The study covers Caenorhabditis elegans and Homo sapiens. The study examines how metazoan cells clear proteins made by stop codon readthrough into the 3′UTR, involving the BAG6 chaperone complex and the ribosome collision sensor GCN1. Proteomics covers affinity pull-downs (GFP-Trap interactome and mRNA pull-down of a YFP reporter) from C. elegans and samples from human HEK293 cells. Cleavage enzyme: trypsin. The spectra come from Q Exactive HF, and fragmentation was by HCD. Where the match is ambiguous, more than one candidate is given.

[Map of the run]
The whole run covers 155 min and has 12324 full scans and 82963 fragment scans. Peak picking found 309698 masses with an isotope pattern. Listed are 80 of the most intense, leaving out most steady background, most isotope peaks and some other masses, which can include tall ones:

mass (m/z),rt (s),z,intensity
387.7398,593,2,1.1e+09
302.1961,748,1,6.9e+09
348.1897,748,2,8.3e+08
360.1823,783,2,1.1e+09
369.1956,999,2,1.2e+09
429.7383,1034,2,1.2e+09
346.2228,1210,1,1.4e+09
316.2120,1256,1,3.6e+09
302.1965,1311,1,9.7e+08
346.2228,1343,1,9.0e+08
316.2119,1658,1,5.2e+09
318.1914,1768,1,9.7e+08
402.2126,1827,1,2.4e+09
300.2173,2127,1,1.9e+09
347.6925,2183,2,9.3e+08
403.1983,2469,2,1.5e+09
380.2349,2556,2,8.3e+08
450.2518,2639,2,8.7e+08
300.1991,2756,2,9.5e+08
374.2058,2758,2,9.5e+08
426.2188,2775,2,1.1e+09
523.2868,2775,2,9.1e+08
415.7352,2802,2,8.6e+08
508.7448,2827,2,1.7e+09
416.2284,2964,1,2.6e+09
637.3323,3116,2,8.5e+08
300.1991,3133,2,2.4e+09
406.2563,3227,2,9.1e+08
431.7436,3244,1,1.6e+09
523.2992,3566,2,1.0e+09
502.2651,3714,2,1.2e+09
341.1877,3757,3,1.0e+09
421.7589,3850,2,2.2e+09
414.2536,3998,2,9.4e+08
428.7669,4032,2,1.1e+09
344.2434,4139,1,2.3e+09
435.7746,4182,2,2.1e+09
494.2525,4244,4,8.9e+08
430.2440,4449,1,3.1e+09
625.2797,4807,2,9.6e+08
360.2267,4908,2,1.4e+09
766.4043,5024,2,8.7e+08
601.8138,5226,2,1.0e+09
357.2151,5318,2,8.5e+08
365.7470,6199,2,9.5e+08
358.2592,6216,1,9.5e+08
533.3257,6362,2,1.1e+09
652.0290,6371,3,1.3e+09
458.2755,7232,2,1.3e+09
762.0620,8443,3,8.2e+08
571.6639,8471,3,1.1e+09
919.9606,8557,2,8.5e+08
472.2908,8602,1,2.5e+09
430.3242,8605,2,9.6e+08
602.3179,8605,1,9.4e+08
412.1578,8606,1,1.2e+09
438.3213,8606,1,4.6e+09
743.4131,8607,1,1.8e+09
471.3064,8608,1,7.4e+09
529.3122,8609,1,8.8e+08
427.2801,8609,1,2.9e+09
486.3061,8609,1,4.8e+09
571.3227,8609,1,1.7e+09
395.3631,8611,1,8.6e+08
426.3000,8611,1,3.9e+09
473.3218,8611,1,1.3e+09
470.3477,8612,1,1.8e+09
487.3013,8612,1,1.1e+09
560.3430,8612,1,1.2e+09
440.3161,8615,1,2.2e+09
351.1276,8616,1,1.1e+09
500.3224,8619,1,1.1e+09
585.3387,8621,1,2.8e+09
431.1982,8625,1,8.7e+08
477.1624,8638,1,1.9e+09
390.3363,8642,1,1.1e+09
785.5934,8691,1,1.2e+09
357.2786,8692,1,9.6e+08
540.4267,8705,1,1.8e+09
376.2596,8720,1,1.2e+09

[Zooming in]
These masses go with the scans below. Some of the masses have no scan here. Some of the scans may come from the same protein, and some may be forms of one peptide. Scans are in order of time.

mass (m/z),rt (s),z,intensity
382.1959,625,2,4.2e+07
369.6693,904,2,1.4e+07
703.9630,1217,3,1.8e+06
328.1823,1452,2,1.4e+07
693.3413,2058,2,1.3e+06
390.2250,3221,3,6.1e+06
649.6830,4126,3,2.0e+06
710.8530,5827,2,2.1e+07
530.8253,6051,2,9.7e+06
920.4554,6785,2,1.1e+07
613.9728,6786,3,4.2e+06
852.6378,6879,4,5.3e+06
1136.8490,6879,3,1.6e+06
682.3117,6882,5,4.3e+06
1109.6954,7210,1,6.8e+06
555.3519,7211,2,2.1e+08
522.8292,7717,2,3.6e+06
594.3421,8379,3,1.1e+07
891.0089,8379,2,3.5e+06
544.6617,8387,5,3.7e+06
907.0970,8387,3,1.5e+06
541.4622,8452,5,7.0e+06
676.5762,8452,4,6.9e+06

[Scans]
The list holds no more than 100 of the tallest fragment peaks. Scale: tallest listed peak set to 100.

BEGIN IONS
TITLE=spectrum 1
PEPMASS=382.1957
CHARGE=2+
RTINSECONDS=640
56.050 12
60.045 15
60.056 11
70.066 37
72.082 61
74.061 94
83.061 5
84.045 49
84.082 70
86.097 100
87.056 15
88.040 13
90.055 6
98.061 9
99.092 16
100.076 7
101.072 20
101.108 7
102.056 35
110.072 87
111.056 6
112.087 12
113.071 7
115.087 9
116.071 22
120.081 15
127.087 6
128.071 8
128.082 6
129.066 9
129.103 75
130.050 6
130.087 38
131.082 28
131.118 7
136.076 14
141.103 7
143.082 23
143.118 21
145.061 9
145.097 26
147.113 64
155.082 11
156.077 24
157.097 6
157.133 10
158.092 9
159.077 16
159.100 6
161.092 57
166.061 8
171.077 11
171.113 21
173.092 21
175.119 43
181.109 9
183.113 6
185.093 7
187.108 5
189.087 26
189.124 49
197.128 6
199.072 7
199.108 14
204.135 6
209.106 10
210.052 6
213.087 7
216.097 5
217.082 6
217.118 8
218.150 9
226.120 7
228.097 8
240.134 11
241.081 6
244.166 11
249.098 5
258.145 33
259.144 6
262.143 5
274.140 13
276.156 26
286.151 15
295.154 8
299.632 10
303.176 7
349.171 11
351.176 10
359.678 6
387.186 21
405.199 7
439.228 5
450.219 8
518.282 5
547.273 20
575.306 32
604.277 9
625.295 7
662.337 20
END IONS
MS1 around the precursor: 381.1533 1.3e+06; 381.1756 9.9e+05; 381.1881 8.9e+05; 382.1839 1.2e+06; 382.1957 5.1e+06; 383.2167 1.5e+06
Top hit: TSGLEEK [99%]
Protein: Importin N-terminal domain-containing protein (imb-3, Q9N5V3)
What each peak is:
y1: 147.113
y2: 276.156
y3: 405.199
y4: 518.282
y5: 575.306
y6: 662.337
b2: 189.087
y1-H2O: 129.103
y1-NH3: 130.087
y2-H2O: 258.145
y3-H2O: 387.186
b2-H2O: 171.077
b3-H2O: 228.097
a1: 74.061
a2: 161.092
imm. S: 60.045
imm. E-H2O: 84.045
imm. K-NH3: 84.082
imm. L/I: 86.097
imm. K: 101.108
imm. E: 102.056

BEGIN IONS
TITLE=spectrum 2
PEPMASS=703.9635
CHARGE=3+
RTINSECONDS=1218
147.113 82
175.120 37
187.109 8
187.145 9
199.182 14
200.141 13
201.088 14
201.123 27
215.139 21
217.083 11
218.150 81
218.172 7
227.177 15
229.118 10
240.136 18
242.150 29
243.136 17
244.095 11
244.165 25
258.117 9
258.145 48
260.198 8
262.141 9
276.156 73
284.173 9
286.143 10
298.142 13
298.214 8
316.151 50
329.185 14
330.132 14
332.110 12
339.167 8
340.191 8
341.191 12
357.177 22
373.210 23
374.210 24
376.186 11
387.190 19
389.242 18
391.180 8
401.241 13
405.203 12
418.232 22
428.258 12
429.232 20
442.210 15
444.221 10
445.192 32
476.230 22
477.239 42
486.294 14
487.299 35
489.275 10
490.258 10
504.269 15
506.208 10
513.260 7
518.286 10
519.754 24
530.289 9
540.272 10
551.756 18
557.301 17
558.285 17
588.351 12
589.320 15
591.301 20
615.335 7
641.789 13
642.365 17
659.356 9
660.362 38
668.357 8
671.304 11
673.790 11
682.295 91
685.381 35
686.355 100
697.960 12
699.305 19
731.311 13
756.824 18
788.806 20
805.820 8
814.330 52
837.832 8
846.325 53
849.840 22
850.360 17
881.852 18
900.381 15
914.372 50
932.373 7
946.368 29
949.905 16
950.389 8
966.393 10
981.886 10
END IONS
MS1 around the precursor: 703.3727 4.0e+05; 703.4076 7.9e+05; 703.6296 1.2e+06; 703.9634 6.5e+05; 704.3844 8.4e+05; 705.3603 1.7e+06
Top hit: RM[+15.9949]SDRPVEDEDDDDAEAK at M+1 [98%]
Protein: Importin N-terminal domain-containing protein (imb-3, Q9N5V3)
What each peak is:
y1: 147.113
y2: 218.150
y4: 418.232
b3: 391.180
b4: 506.208
b9++: 551.756
b11++: 673.790
b12++: 731.311
b13++: 788.806
b14++: 846.325
b15++: 881.852
b16++: 946.368
b17++: 981.886
y2-H2O: 200.141
y2-NH3: 201.123
y3-H2O: 329.185
b4-CH4SO: 442.210
b14-NH3++: 837.832
p-CH4SO+++: 682.295
p-NH3+++: 697.960

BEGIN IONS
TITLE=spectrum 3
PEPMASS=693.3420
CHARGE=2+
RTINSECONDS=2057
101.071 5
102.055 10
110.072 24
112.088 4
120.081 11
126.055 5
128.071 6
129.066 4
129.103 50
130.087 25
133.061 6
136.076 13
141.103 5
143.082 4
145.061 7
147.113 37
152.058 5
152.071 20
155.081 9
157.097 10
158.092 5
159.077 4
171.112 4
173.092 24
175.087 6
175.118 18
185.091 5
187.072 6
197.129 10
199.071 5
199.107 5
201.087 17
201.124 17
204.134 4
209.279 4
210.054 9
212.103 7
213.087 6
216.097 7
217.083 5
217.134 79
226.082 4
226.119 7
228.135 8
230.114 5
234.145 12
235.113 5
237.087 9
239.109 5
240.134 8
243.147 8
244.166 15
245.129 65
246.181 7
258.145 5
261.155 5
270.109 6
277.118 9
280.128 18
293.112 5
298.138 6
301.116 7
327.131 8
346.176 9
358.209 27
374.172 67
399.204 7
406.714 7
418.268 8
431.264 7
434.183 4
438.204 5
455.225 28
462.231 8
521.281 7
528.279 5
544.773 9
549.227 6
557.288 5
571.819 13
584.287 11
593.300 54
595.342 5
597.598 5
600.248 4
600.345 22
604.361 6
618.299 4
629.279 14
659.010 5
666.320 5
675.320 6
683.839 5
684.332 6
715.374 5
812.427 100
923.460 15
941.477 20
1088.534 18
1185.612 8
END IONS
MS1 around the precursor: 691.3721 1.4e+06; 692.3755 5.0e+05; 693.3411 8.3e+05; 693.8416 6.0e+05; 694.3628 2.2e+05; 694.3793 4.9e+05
Top hit: EAPFEPDNKPNK [99%]
Protein: DNA-directed RNA polymerase RpoA/D/Rpb3-type domain-containing protein (rpb-3, Q93338)
What each peak is:
y1: 147.113
y2: 261.155
y3: 358.209
y5: 600.345
y6: 715.374
y7: 812.427
y7++: 406.714
y8: 941.477
y9: 1088.534
y9++: 544.773
y10++: 593.300
b2: 201.087
b3: 298.138
y1-H2O: 129.103
y1-NH3: 130.087
y2-H2O: 243.147
y8-H2O: 923.460
y8-H2O++: 462.231
y10-H2O++: 584.287
b3-H2O: 280.128
a1: 102.055
a2: 173.092
p-H2O++: 684.332
int(PDN): 327.131
int(PFE): 374.172
int(PDNK): 455.225
int(PDNKPN): 666.320
imm. F: 120.081

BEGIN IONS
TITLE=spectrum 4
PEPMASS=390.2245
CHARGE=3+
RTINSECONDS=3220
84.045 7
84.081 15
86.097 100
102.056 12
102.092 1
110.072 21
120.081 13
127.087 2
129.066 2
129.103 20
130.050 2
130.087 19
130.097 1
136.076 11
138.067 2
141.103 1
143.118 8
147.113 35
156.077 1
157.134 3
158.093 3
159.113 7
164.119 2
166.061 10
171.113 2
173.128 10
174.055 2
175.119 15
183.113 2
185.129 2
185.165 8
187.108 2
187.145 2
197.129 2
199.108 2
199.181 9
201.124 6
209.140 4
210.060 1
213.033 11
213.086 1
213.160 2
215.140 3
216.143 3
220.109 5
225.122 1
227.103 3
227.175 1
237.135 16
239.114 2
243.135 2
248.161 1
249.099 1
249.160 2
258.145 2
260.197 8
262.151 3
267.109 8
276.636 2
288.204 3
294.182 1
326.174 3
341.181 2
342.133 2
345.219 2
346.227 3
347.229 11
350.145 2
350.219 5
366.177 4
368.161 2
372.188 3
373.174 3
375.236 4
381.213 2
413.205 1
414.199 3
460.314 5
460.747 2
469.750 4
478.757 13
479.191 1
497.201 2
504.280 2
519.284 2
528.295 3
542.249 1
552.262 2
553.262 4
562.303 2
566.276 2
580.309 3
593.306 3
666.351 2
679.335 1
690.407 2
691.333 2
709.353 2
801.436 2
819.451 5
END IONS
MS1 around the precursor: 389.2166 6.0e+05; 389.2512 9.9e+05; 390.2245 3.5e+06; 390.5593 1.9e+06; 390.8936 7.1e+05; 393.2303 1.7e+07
Top hit: IVHETELSIK [99%]
Protein: Importin N-terminal domain-containing protein (imb-3, Q9N5V3)
What each peak is:
y1: 147.113
y2: 260.197
y3: 347.229
y4: 460.314
y6: 690.407
y7: 819.451
y8++: 478.757
y9++: 528.295
b2: 213.160
b3: 350.219
b5: 580.309
b6: 709.353
y1-H2O: 129.103
y1-NH3: 130.087
y7-H2O: 801.436
y8-H2O++: 469.750
y9-H2O++: 519.284
b5-H2O: 562.303
a2: 185.165
int(LS-CO): 173.128
int(LS-H2O): 183.113
int(LS): 201.124
int(VH-CO): 209.140
int(EL-CO): 215.140
int(EL-H2O): 225.122
int(VH): 237.135
int(HE-CO): 239.114
int(EL): 243.135
int(HE-H2O): 249.099
int(HE): 267.109
int(VHE): 366.177
int(HETE): 497.201
imm. E-H2O: 84.045
imm. K-NH3: 84.081
imm. L/I: 86.097
imm. E: 102.056
imm. H: 110.072

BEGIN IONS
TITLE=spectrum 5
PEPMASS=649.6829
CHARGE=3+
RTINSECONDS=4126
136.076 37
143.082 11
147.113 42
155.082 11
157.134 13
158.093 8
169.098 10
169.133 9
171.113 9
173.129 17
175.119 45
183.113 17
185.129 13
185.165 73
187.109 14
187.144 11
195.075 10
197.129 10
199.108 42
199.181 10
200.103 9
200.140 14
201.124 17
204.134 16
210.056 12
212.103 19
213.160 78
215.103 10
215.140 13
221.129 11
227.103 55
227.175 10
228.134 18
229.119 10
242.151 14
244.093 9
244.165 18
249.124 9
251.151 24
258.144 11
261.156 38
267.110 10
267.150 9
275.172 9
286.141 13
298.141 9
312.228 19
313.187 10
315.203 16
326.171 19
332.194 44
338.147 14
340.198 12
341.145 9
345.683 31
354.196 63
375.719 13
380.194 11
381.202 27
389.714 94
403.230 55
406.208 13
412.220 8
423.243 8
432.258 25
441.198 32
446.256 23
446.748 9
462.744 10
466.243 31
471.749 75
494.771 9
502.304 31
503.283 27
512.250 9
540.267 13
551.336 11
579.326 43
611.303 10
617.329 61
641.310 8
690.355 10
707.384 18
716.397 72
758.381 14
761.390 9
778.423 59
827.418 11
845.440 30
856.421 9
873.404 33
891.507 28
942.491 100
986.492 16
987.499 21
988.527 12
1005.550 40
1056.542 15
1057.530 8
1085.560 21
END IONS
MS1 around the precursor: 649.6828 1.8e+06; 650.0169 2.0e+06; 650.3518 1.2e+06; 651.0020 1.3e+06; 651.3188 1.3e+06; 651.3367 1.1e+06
Top hit: KAEHIQAINPEVDVAAGGK [99%]
Protein: Neuferricin homolog (tag-131, Q9XXA7)
What each peak is:
y1: 147.113
y2: 204.134
y3: 261.156
y4: 332.194
y5: 403.230
y6: 502.304
y7: 617.329
y8: 716.397
y9: 845.440
y10: 942.491
y10++: 471.749
y11: 1056.542
b2: 200.140
b4: 466.243
b5: 579.326
b6: 707.384
b6++: 354.196
b7: 778.423
b7++: 389.714
b8: 891.507
b8++: 446.256
b9: 1005.550
b9++: 503.283
y2-NH3: 187.109
y10-H2O++: 462.744
b2-NH3: 183.113
b6-NH3: 690.355
b6-NH3++: 345.683
b7-NH3: 761.390
b7-NH3++: 381.202
b9-NH3: 988.527
b9-NH3++: 494.771
int(AA): 143.082
int(AI-CO): 157.134
int(VA): 171.113
int(AI): 185.129
int(PE-CO): 199.108
int(QA): 200.103
int(EV-CO): 201.124
int(NP): 212.103
int(VD): 215.103
int(PE): 227.103
int(IN): 228.134
int(EV): 229.119
int(IQ): 242.151
int(HI): 251.151
int(EH): 267.110
int(DVA): 286.141
int(IQA): 313.187
int(PEV): 326.171
int(AEH): 338.147
int(NPE): 341.145
int(EHI): 380.194
int(PEVD): 441.198
int(PEVDV): 540.267
int(PEVDVA): 611.303

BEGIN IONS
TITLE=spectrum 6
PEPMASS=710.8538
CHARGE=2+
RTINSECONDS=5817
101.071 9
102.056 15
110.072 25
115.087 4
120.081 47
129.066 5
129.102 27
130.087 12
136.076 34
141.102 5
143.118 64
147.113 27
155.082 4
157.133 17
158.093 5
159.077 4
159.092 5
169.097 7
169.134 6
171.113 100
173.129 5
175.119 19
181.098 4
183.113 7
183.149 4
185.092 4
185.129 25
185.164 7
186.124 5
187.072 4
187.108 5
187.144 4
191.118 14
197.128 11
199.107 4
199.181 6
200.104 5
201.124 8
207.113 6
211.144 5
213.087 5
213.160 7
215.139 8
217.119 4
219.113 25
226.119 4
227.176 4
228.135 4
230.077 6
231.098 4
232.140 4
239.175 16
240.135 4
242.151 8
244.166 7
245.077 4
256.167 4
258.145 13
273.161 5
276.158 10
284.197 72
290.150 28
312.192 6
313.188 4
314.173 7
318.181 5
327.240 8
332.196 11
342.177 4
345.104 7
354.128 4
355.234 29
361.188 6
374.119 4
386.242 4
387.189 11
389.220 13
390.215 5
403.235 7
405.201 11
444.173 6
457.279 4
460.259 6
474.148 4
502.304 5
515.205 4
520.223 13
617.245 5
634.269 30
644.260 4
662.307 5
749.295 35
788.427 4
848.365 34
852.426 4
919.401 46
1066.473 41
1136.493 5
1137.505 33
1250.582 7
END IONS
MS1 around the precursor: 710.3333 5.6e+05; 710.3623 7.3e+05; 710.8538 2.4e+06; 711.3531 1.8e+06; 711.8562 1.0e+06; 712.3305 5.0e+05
Top hit: AVIAFAVDNDEEK [99%]
Protein: Importin N-terminal domain-containing protein (imb-3, Q9N5V3)
What each peak is:
y1: 147.113
y2: 276.158
y3: 405.201
y4: 520.223
y5: 634.269
y6: 749.295
y7: 848.365
y8: 919.401
y9: 1066.473
y10: 1137.505
y11: 1250.582
b2: 171.113
b3: 284.197
b4: 355.234
b5: 502.304
y1-H2O: 129.102
y1-NH3: 130.087
y2-H2O: 258.145
y3-H2O: 387.189
y5-NH3: 617.245
a2: 143.118
a4: 327.240
int(IA-CO): 157.133
int(IA): 185.129
int(VI-CO): 185.164
int(AF-CO): 191.118
int(VI): 213.160
int(AF): 219.113
int(DN): 230.077
int(DE): 245.077
int(AFA): 290.150
int(FAV): 318.181
int(IAF): 332.196
int(DND): 345.104
int(DEE): 374.119
int(AFAV): 389.220
int(IAFA): 403.235
int(VDND): 444.173
int(DNDE): 474.148
imm. E: 102.056
imm. F: 120.081

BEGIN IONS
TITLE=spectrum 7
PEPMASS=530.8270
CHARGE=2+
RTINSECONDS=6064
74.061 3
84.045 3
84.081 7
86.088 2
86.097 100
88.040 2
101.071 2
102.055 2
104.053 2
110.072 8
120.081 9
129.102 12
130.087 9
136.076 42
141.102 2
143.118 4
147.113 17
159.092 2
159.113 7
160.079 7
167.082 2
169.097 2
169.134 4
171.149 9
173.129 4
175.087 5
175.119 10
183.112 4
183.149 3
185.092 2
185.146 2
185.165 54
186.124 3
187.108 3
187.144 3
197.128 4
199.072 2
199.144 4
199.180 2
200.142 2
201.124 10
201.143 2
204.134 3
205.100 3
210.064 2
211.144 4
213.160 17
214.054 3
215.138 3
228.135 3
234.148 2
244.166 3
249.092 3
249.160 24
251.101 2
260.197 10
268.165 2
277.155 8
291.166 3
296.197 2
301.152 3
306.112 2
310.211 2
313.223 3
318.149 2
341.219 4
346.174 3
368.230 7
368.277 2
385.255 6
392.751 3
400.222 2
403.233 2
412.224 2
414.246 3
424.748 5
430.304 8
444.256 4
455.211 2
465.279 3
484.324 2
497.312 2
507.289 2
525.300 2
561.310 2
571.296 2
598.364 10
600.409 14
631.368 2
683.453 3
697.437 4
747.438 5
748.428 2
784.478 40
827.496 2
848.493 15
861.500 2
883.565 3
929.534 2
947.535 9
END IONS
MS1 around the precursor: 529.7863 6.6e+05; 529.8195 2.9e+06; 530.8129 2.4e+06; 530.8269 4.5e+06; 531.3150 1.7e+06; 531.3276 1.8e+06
Top hit: IVTM[+15.9949]GIGILK [99%]
Protein: DNA-directed RNA polymerase RpoA/D/Rpb3-type domain-containing protein (rpb-3, Q93338)
What each peak is:
y1: 147.113
y2: 260.197
y4: 430.304
y6: 600.409
y7: 747.438
y8: 848.493
y8++: 424.748
b2: 213.160
y1-H2O: 129.102
y1-NH3: 130.087
y8-CH4SO++: 392.751
y9-CH4SO: 883.565
y9-H2O++: 465.279
b3-H2O: 296.197
a2: 185.165
int(GIG): 228.135
int(TM[+15.9949]G): 306.112
int(M[+15.9949]GI): 318.149
int(GIGI): 341.219
imm. T: 74.061
imm. K-NH3: 84.081
imm. L/I: 86.097
imm. M: 104.053

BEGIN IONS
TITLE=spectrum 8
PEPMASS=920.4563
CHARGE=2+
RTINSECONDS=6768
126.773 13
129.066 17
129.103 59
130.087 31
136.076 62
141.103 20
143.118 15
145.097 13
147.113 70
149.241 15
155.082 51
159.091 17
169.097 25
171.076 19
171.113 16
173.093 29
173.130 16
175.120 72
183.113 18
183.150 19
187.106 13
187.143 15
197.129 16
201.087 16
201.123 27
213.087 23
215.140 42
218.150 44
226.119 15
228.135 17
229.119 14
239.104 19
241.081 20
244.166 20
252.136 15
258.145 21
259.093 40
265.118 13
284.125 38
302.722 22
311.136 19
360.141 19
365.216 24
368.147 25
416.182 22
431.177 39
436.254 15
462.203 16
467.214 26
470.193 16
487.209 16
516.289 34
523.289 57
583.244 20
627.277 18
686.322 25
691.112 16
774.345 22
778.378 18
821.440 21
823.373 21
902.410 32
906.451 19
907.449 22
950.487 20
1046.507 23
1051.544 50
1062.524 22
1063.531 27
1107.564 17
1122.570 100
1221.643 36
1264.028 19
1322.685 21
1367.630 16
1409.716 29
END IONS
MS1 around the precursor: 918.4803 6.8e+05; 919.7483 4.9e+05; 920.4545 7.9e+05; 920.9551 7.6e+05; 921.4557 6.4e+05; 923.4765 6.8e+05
Top hit: ATEESTVATENAISAFAK [99%]
Protein: Importin N-terminal domain-containing protein (imb-3, Q9N5V3)
What each peak is:
y1: 147.113
y2: 218.150
y3: 365.216
y4: 436.254
y5: 523.289
y8: 821.440
y9: 950.487
y10: 1051.544
y11: 1122.570
y12: 1221.643
y13: 1322.685
y14: 1409.716
b2: 173.093
b4: 431.177
y1-H2O: 129.103
y1-NH3: 130.087
y2-NH3: 201.123
b2-H2O: 155.082
b3-H2O: 284.125
a2: 145.097
int(TEE): 360.141

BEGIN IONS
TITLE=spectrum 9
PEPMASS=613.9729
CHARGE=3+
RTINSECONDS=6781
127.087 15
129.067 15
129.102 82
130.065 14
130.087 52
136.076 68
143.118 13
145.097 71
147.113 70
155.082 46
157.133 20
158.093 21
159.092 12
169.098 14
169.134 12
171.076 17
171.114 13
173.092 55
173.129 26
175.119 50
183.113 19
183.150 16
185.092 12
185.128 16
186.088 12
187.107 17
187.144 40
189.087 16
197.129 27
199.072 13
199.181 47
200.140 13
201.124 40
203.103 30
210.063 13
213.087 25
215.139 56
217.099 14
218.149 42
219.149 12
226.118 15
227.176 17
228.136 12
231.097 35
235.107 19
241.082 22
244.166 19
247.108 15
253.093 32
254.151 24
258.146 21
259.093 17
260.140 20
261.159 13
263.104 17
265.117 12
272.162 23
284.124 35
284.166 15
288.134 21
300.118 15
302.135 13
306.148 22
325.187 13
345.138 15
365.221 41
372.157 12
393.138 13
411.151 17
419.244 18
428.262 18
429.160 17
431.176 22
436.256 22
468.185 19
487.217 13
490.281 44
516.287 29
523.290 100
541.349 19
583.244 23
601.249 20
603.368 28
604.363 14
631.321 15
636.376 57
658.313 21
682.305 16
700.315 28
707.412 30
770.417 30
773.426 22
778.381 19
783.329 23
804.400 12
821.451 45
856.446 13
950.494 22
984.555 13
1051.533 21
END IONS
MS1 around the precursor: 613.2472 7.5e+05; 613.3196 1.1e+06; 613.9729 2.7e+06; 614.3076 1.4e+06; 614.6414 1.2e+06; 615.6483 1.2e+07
The same neutral mass as scan 8, in a different charge state and at about the same time. Recurring here: that scan's y1, y2, y3, y4, y5, y8, y9 and y10.
Top hit: ATEESTVATENAISAFAK [99%]
Protein: Importin N-terminal domain-containing protein (imb-3, Q9N5V3)
What each peak is:
y1: 147.113
y2: 218.149
y3: 365.221
y3++: 183.113
y4: 436.256
y5: 523.290
y6: 636.376
y7: 707.412
y8: 821.451
y9: 950.494
y10: 1051.533
b2: 173.092
b3: 302.135
b4: 431.176
y1-H2O: 129.102
y1-NH3: 130.087
y2-H2O: 200.140
y2-NH3: 201.124
b2-H2O: 155.082
b3-H2O: 284.124
b6-H2O: 601.249
b7-H2O: 700.315
a2: 145.097
int(TVA-H2O): 254.151
int(TVA): 272.162
int(TEN): 345.138

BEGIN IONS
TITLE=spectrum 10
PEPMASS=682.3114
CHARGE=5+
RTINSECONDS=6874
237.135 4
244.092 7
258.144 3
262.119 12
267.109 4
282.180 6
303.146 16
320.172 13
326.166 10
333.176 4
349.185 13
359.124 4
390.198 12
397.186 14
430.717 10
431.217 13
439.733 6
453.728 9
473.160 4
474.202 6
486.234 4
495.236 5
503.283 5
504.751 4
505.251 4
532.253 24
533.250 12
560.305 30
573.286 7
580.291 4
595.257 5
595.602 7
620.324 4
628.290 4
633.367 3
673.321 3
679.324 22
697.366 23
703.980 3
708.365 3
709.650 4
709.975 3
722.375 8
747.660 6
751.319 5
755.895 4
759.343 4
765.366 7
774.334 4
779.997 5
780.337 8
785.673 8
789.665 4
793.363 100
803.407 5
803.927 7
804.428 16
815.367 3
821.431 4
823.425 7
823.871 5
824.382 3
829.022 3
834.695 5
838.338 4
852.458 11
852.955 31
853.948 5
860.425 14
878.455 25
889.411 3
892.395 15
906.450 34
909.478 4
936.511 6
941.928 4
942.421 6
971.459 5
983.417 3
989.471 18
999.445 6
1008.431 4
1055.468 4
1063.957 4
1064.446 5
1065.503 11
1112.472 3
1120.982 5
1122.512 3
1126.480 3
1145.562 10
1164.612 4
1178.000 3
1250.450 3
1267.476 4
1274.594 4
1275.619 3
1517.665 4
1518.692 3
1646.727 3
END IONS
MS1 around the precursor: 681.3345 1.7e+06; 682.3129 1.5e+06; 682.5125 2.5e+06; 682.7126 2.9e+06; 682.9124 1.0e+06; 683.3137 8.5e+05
Top hit: YRPDFNIFNNEDVHENEEGVEYHGIGGEK [99%]
Protein: Importin N-terminal domain-containing protein (imb-3, Q9N5V3)
What each peak is:
y3: 333.176
y4: 390.198
y5: 503.283
y6: 560.305
y7: 697.366
y7++: 349.185
y8: 860.425
y8++: 430.717
y9: 989.471
y9++: 495.236
y11: 1145.562
y11++: 573.286
y12: 1274.594
y14: 1517.665
y14++: 759.343
y15: 1646.727
y15++: 823.871
y16++: 892.395
y16+++: 595.257
y17++: 941.928
y17+++: 628.290
y18++: 999.445
y19++: 1063.957
y19+++: 709.650
y20++: 1120.982
y20+++: 747.660
y21++: 1178.000
y21+++: 785.673
y22+++: 834.695
b2: 320.172
b4: 532.253
b5: 679.324
b6: 793.363
b6++: 397.186
b7: 906.450
b7++: 453.728
y2-H2O: 258.144
y9-H2O: 971.459
y9-H2O++: 486.234
y15-NH3++: 815.367
y19-NH3++: 1055.468
y20-NH3++: 1112.472
b2-NH3: 303.146
b7-NH3: 889.411
a6: 765.366
a7: 878.455
int(VH): 237.135
int(NE): 244.092
int(FN): 262.119
int(HE): 267.109
int(NNED): 473.160
int(PDFN): 474.202
y17++ 13C: 942.421

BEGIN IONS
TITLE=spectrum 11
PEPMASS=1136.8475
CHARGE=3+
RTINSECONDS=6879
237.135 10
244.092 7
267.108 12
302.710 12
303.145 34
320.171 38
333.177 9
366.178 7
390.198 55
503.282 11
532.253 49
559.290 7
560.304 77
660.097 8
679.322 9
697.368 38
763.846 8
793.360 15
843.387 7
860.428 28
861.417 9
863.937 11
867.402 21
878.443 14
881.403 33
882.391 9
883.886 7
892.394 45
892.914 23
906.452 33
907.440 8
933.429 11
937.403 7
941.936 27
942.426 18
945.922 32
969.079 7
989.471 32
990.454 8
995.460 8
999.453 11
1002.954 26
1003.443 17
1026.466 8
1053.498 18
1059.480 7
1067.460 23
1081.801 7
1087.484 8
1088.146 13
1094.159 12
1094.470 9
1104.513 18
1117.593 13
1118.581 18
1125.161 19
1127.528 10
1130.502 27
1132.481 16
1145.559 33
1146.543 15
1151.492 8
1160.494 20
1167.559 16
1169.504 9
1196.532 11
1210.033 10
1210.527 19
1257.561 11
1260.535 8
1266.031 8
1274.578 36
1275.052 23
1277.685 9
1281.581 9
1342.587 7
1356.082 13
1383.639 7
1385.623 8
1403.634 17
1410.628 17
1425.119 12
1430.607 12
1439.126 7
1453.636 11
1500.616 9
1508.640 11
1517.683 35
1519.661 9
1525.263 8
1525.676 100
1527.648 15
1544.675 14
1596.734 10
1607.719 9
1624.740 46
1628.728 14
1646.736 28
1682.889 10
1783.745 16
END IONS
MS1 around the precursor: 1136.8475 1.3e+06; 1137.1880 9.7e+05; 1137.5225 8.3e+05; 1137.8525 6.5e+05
Top hit: YRPDFNIFNNEDVHENEEGVEYHGIGGEK at M+1 [99%]
Protein: Importin N-terminal domain-containing protein (imb-3, Q9N5V3)
What each peak is:
y3: 333.177
y4: 390.198
y5: 503.282
y6: 560.304
y7: 697.368
y8: 860.428
y9: 989.471
y11: 1145.559
y12: 1274.578
y13: 1403.634
y14: 1517.683
y15: 1646.736
y16++: 892.394
y17++: 941.936
y18++: 999.453
y27++: 1544.675
b2: 320.171
b4: 532.253
b5: 679.322
b6: 793.360
b7: 906.452
b8: 1053.498
b9: 1167.559
b10: 1281.581
b11: 1410.628
b12: 1525.676
b13: 1624.740
b14++: 881.403
b15++: 945.922
b16++: 1002.954
b17++: 1067.460
b19++: 1160.494
b20++: 1210.033
b22++: 1356.082
y8-NH3: 843.387
y11-H2O: 1127.528
y12-NH3: 1257.561
y13-H2O: 1385.623
y15-H2O: 1628.728
y16-NH3++: 883.886
y17-NH3++: 933.429
y18-H2O++: 990.454
y21-NH3++: 1169.504
b2-NH3: 303.145
b12-NH3: 1508.640
b13-NH3: 1607.719
b15-NH3++: 937.403
b19-H2O++: 1151.492
b21-NH3++: 1266.031
p-H2O+++: 1130.502
int(VH): 237.135
int(NE): 244.092
int(HE): 267.108
int(VHE): 366.178
b20++ 13C: 1210.527

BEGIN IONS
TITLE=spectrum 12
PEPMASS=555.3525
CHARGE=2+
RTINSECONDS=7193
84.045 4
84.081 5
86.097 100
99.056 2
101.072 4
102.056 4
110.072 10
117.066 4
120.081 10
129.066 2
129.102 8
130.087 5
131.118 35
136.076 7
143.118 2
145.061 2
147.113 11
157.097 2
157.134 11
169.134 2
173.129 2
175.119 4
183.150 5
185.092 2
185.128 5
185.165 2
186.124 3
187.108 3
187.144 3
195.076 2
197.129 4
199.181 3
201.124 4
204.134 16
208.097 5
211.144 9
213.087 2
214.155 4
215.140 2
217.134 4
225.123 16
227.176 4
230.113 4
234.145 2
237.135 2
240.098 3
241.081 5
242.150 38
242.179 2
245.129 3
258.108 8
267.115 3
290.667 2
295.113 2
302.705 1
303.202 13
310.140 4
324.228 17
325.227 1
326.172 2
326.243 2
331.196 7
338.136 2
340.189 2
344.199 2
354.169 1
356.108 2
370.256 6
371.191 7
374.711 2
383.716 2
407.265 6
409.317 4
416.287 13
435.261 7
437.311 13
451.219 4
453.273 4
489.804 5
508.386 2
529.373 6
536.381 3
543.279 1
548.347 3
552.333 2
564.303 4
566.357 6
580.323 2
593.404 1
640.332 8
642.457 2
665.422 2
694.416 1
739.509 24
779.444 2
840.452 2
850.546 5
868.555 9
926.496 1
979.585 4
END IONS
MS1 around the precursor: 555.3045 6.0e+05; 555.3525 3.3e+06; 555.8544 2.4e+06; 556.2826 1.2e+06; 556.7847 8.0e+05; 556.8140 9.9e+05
Top hit: LQEPLLLVGK [99%]
Protein: Small ribosomal subunit protein uS9 (rps-16, Q22054)
What each peak is:
y1: 147.113
y2: 204.134
y3: 303.202
y4: 416.287
y5: 529.373
y6: 642.457
y7: 739.509
y7++: 370.256
y8: 868.555
b2: 242.150
b3: 371.191
b6: 694.416
y1-H2O: 129.102
y1-NH3: 130.087
y2-H2O: 186.124
y2-NH3: 187.108
y8-H2O: 850.546
y9-NH3: 979.585
y9-H2O++: 489.804
b2-NH3: 225.123
b3-NH3: 354.169
b4-NH3: 451.219
b5-NH3: 564.303
a2: 214.155
int(VG): 157.097
int(PL-CO): 183.150
int(LL-CO): 199.181
int(PL): 211.144
int(LL): 227.176
int(QE-CO): 230.113
int(QE-H2O): 240.098
int(QE): 258.108
int(PLL): 324.228
int(LLV): 326.243
int(EPL): 340.189
int(PLLL): 437.311
int(EPLL): 453.273
int(PLLLV): 536.381
int(PLLLVG): 593.404
imm. E-H2O: 84.045
imm. K-NH3: 84.081
imm. L/I: 86.097
imm. Q: 101.072
imm. E: 102.056

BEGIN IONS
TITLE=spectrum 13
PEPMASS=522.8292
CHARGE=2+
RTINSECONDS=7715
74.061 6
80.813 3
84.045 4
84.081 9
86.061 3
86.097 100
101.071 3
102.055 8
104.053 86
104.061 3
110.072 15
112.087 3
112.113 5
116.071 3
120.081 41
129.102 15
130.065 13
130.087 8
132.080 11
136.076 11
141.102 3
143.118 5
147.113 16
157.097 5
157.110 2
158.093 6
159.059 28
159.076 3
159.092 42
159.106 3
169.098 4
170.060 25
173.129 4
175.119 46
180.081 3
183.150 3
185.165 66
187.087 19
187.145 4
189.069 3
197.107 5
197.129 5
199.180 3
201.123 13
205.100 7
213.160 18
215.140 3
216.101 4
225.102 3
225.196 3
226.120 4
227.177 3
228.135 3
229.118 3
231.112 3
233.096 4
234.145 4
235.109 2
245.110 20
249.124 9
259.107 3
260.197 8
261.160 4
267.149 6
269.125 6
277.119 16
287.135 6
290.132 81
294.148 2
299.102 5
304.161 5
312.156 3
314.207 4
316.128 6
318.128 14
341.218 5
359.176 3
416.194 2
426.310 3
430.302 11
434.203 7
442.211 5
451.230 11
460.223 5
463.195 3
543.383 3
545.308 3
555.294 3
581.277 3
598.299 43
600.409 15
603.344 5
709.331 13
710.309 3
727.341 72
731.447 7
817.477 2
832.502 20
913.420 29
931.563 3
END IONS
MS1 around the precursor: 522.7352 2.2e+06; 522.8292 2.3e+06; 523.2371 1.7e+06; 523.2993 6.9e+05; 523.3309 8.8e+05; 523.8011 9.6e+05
Relative to scan 7, this peptide measures about 16.00 Da lighter. Shared peaks include scan 7's b2, y1, y2, y4 and y6. Shifted by that mass: scan 7's y7 to 731.447, y8 to 832.502.
Top hit: IVTMGIGILK [99%]
Protein: DNA-directed RNA polymerase RpoA/D/Rpb3-type domain-containing protein (rpb-3, Q93338)
What each peak is:
y1: 147.113
y2: 260.197
y4: 430.302
y5: 543.383
y6: 600.409
y7: 731.447
y8: 832.502
y9: 931.563
b2: 213.160
b3: 314.207
y1-H2O: 129.102
y1-NH3: 130.087
a2: 185.165
int(GIG): 228.135
int(GIGI): 341.218
int(MGIG): 359.176
imm. T: 74.061
imm. K-NH3: 84.081
imm. L/I: 86.097
imm. M: 104.053

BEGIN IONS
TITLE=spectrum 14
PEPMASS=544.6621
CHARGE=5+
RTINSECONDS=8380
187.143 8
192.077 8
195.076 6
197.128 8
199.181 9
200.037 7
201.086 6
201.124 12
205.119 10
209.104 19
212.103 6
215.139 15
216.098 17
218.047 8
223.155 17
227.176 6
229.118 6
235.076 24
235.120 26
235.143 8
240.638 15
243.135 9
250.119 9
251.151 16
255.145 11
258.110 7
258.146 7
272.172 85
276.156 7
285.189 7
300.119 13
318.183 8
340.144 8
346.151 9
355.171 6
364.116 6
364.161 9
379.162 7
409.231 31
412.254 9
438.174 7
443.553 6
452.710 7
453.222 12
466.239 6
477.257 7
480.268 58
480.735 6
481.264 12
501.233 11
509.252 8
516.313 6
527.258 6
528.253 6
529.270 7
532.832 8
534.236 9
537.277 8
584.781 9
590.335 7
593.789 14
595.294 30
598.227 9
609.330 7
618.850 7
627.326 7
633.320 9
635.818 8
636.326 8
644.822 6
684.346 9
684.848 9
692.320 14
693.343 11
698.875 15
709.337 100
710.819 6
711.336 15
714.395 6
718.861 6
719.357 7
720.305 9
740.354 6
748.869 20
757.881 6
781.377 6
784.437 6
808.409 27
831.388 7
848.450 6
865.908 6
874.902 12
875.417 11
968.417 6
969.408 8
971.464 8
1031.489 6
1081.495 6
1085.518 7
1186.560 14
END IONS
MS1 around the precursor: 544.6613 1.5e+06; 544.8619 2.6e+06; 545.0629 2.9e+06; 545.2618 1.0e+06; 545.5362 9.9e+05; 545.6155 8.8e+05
Top hit: SM[+15.9949]EPHIEQIMAHITNYVNDAHPR [99%]
Protein: Importin N-terminal domain-containing protein (imb-3, Q9N5V3)
What each peak is:
y2: 272.172
y3: 409.231
y3++: 205.119
y4: 480.268
y4++: 240.638
y5: 595.294
y6: 709.337
y6++: 355.171
y7: 808.409
y8: 971.464
y9: 1085.518
y10: 1186.560
y10++: 593.789
y12++: 718.861
y22^5: 527.258
b2: 235.076
b3: 364.116
b5: 598.227
b8: 968.417
b9: 1081.495
b12++: 710.819
b15++: 874.902
y2-NH3: 255.145
y6-NH3: 692.320
y10-H2O++: 584.781
b3-CH4SO: 300.119
b15-H2O++: 865.908
int(IT-CO): 187.143
int(IT-H2O): 197.128
int(AH): 209.104
int(IT): 215.139
int(TN): 216.098
int(HI-CO): 223.155
int(PH): 235.120
int(IE): 243.135
int(HI): 251.151
int(EQ): 258.110
int(MAH): 340.144
int(EPH-H2O): 346.151
int(EPH): 364.161
int(TNY): 379.162
int(NDAH): 438.174
int(HITN): 466.239
y12++ 13C: 719.357

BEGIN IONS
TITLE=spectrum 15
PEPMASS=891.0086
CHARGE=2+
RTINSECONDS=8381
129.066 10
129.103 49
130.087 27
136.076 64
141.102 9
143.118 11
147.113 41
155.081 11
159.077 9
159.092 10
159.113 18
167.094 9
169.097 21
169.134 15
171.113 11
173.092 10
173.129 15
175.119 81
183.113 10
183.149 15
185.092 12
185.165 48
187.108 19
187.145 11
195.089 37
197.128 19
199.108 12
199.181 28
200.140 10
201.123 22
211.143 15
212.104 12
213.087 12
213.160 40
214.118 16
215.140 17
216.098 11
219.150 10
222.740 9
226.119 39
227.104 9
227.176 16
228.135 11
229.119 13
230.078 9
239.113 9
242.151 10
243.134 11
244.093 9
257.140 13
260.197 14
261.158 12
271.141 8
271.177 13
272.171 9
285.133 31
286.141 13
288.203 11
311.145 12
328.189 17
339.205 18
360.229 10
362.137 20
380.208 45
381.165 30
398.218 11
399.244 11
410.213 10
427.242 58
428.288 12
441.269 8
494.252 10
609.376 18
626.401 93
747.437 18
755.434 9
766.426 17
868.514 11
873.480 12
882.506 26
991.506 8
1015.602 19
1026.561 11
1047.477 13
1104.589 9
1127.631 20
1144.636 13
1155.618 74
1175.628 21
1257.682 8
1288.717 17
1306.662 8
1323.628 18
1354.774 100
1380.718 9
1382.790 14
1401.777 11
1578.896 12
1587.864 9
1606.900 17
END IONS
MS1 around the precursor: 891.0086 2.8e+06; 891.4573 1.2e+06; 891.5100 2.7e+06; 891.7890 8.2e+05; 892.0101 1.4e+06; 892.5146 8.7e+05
Top hit: VNGRPLEFLEPQILR [99%]
Protein: Small ribosomal subunit protein uS9 (rps-16, Q22054)
What each peak is:
y1: 175.119
y2: 288.203
y5: 626.401
y6: 755.434
y8: 1015.602
y9: 1144.636
y11: 1354.774
b2: 214.118
b3: 271.141
b4: 427.242
b7: 766.426
b10: 1155.618
b12: 1380.718
b14: 1606.900
y2-NH3: 271.177
y5-NH3: 609.376
y12-NH3++: 747.437
b4-NH3: 410.213
a4: 399.244
a14: 1578.896
p-NH3++: 882.506
int(PQI): 339.205

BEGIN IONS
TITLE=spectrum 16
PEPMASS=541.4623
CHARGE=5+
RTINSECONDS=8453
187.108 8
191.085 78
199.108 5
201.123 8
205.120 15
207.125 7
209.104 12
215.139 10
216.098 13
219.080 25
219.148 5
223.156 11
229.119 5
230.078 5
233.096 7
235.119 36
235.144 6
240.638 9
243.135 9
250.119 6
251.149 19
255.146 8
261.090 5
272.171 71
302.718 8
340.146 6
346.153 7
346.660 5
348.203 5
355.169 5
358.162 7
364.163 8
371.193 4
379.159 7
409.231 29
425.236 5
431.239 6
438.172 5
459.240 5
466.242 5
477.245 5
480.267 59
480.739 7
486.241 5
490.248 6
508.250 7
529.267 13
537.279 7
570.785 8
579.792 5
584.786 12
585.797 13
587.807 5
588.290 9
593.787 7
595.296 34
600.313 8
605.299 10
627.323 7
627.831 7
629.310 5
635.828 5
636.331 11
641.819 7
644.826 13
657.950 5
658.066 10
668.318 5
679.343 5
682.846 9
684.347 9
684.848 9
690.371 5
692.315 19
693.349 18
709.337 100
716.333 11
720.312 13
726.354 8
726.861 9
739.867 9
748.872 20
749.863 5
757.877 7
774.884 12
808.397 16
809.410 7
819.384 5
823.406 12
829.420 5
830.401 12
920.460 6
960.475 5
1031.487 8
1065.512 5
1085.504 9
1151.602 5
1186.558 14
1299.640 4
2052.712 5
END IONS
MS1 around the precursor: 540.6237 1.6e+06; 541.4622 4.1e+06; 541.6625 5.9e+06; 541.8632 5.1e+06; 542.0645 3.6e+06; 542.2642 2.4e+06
Compared with scan 14, this peptide measures about 16.00 Da lighter. Recurring here: that scan's y4++, y5, y6, y6++, y7, y9, y10 and y10++. Moved by the same mass: that scan's b2 to 219.080, b9 to 1065.512.
Top hit: SMEPHIEQIMAHITNYVNDAHPR [99%]
Protein: Importin N-terminal domain-containing protein (imb-3, Q9N5V3)
What each peak is:
y2: 272.171
y3: 409.231
y3++: 205.120
y4: 480.267
y4++: 240.638
y5: 595.296
y6: 709.337
y6++: 355.169
y7: 808.397
y8++: 486.241
y9: 1085.504
y10: 1186.558
y10++: 593.787
y11: 1299.640
b2: 219.080
b9: 1065.512
y2-NH3: 255.146
y6-NH3: 692.315
y6-NH3++: 346.660
y10-H2O++: 584.786
y11-NH3++: 641.819
a2: 191.085
int(PH-CO): 207.125
int(AH): 209.104
int(IT): 215.139
int(TN): 216.098
int(HI-CO): 223.156
int(ND): 230.078
int(ME-CO): 233.096
int(PH): 235.119
int(IE): 243.135
int(HI): 251.149
int(ME): 261.090
int(MAH): 340.146
int(EPH-H2O): 346.153
int(PHI): 348.203
int(EPH): 364.163
int(IEQ): 371.193
int(TNY): 379.159
int(NDAH): 438.172
int(HITN): 466.242
int(EPHI): 477.245
int(HIEQ): 508.250

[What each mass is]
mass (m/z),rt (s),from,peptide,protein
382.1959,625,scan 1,TSGLEEK,imb-3
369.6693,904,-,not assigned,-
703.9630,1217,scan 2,RM[+15.9949]SDRPVEDEDDDDAEAK at M+1,imb-3
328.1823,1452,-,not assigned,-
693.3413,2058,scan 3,EAPFEPDNKPNK,rpb-3
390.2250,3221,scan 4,IVHETELSIK,imb-3
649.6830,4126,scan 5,KAEHIQAINPEVDVAAGGK,tag-131
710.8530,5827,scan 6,AVIAFAVDNDEEK,imb-3
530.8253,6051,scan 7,IVTM[+15.9949]GIGILK,rpb-3
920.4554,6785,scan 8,ATEESTVATENAISAFAK,imb-3
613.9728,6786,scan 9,ATEESTVATENAISAFAK,imb-3
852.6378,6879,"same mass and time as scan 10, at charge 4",YRPDFNIFNNEDVHENEEGVEYHGIGGEK,imb-3
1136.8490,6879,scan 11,YRPDFNIFNNEDVHENEEGVEYHGIGGEK at M+1,imb-3
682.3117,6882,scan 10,YRPDFNIFNNEDVHENEEGVEYHGIGGEK,imb-3
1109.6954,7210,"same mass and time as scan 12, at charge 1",LQEPLLLVGK,rps-16
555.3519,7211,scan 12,LQEPLLLVGK,rps-16
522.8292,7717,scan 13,IVTMGIGILK,rpb-3
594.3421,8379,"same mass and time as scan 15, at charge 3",VNGRPLEFLEPQILR,rps-16
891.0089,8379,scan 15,VNGRPLEFLEPQILR,rps-16
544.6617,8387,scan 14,SM[+15.9949]EPHIEQIMAHITNYVNDAHPR,imb-3
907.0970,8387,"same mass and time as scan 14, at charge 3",SM[+15.9949]EPHIEQIMAHITNYVNDAHPR,imb-3
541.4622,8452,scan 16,SMEPHIEQIMAHITNYVNDAHPR,imb-3
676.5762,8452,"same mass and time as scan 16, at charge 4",SMEPHIEQIMAHITNYVNDAHPR,imb-3

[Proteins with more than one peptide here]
- Scans 1, 2, 4, 6, 8, 9, 10, 11, 14 and 16: 7 peptides of Importin N-terminal domain-containing protein (imb-3, Q9N5V3). These scans cover residues 92-101, 190-202, 389-411, 628-656, 662-668, 797-814 and 953-970 of its 1092 residues.
- Scans 3, 7 and 13: 2 peptides of DNA-directed RNA polymerase RpoA/D/Rpb3-type domain-containing protein (rpb-3, Q93338). These scans cover residues 225-236 and 252-261 of its 282 residues.
- Scans 12 and 15: 2 peptides of Small ribosomal subunit protein uS9 (rps-16, Q22054). These scans cover residues 32-46 and 49-58 of its 144 residues.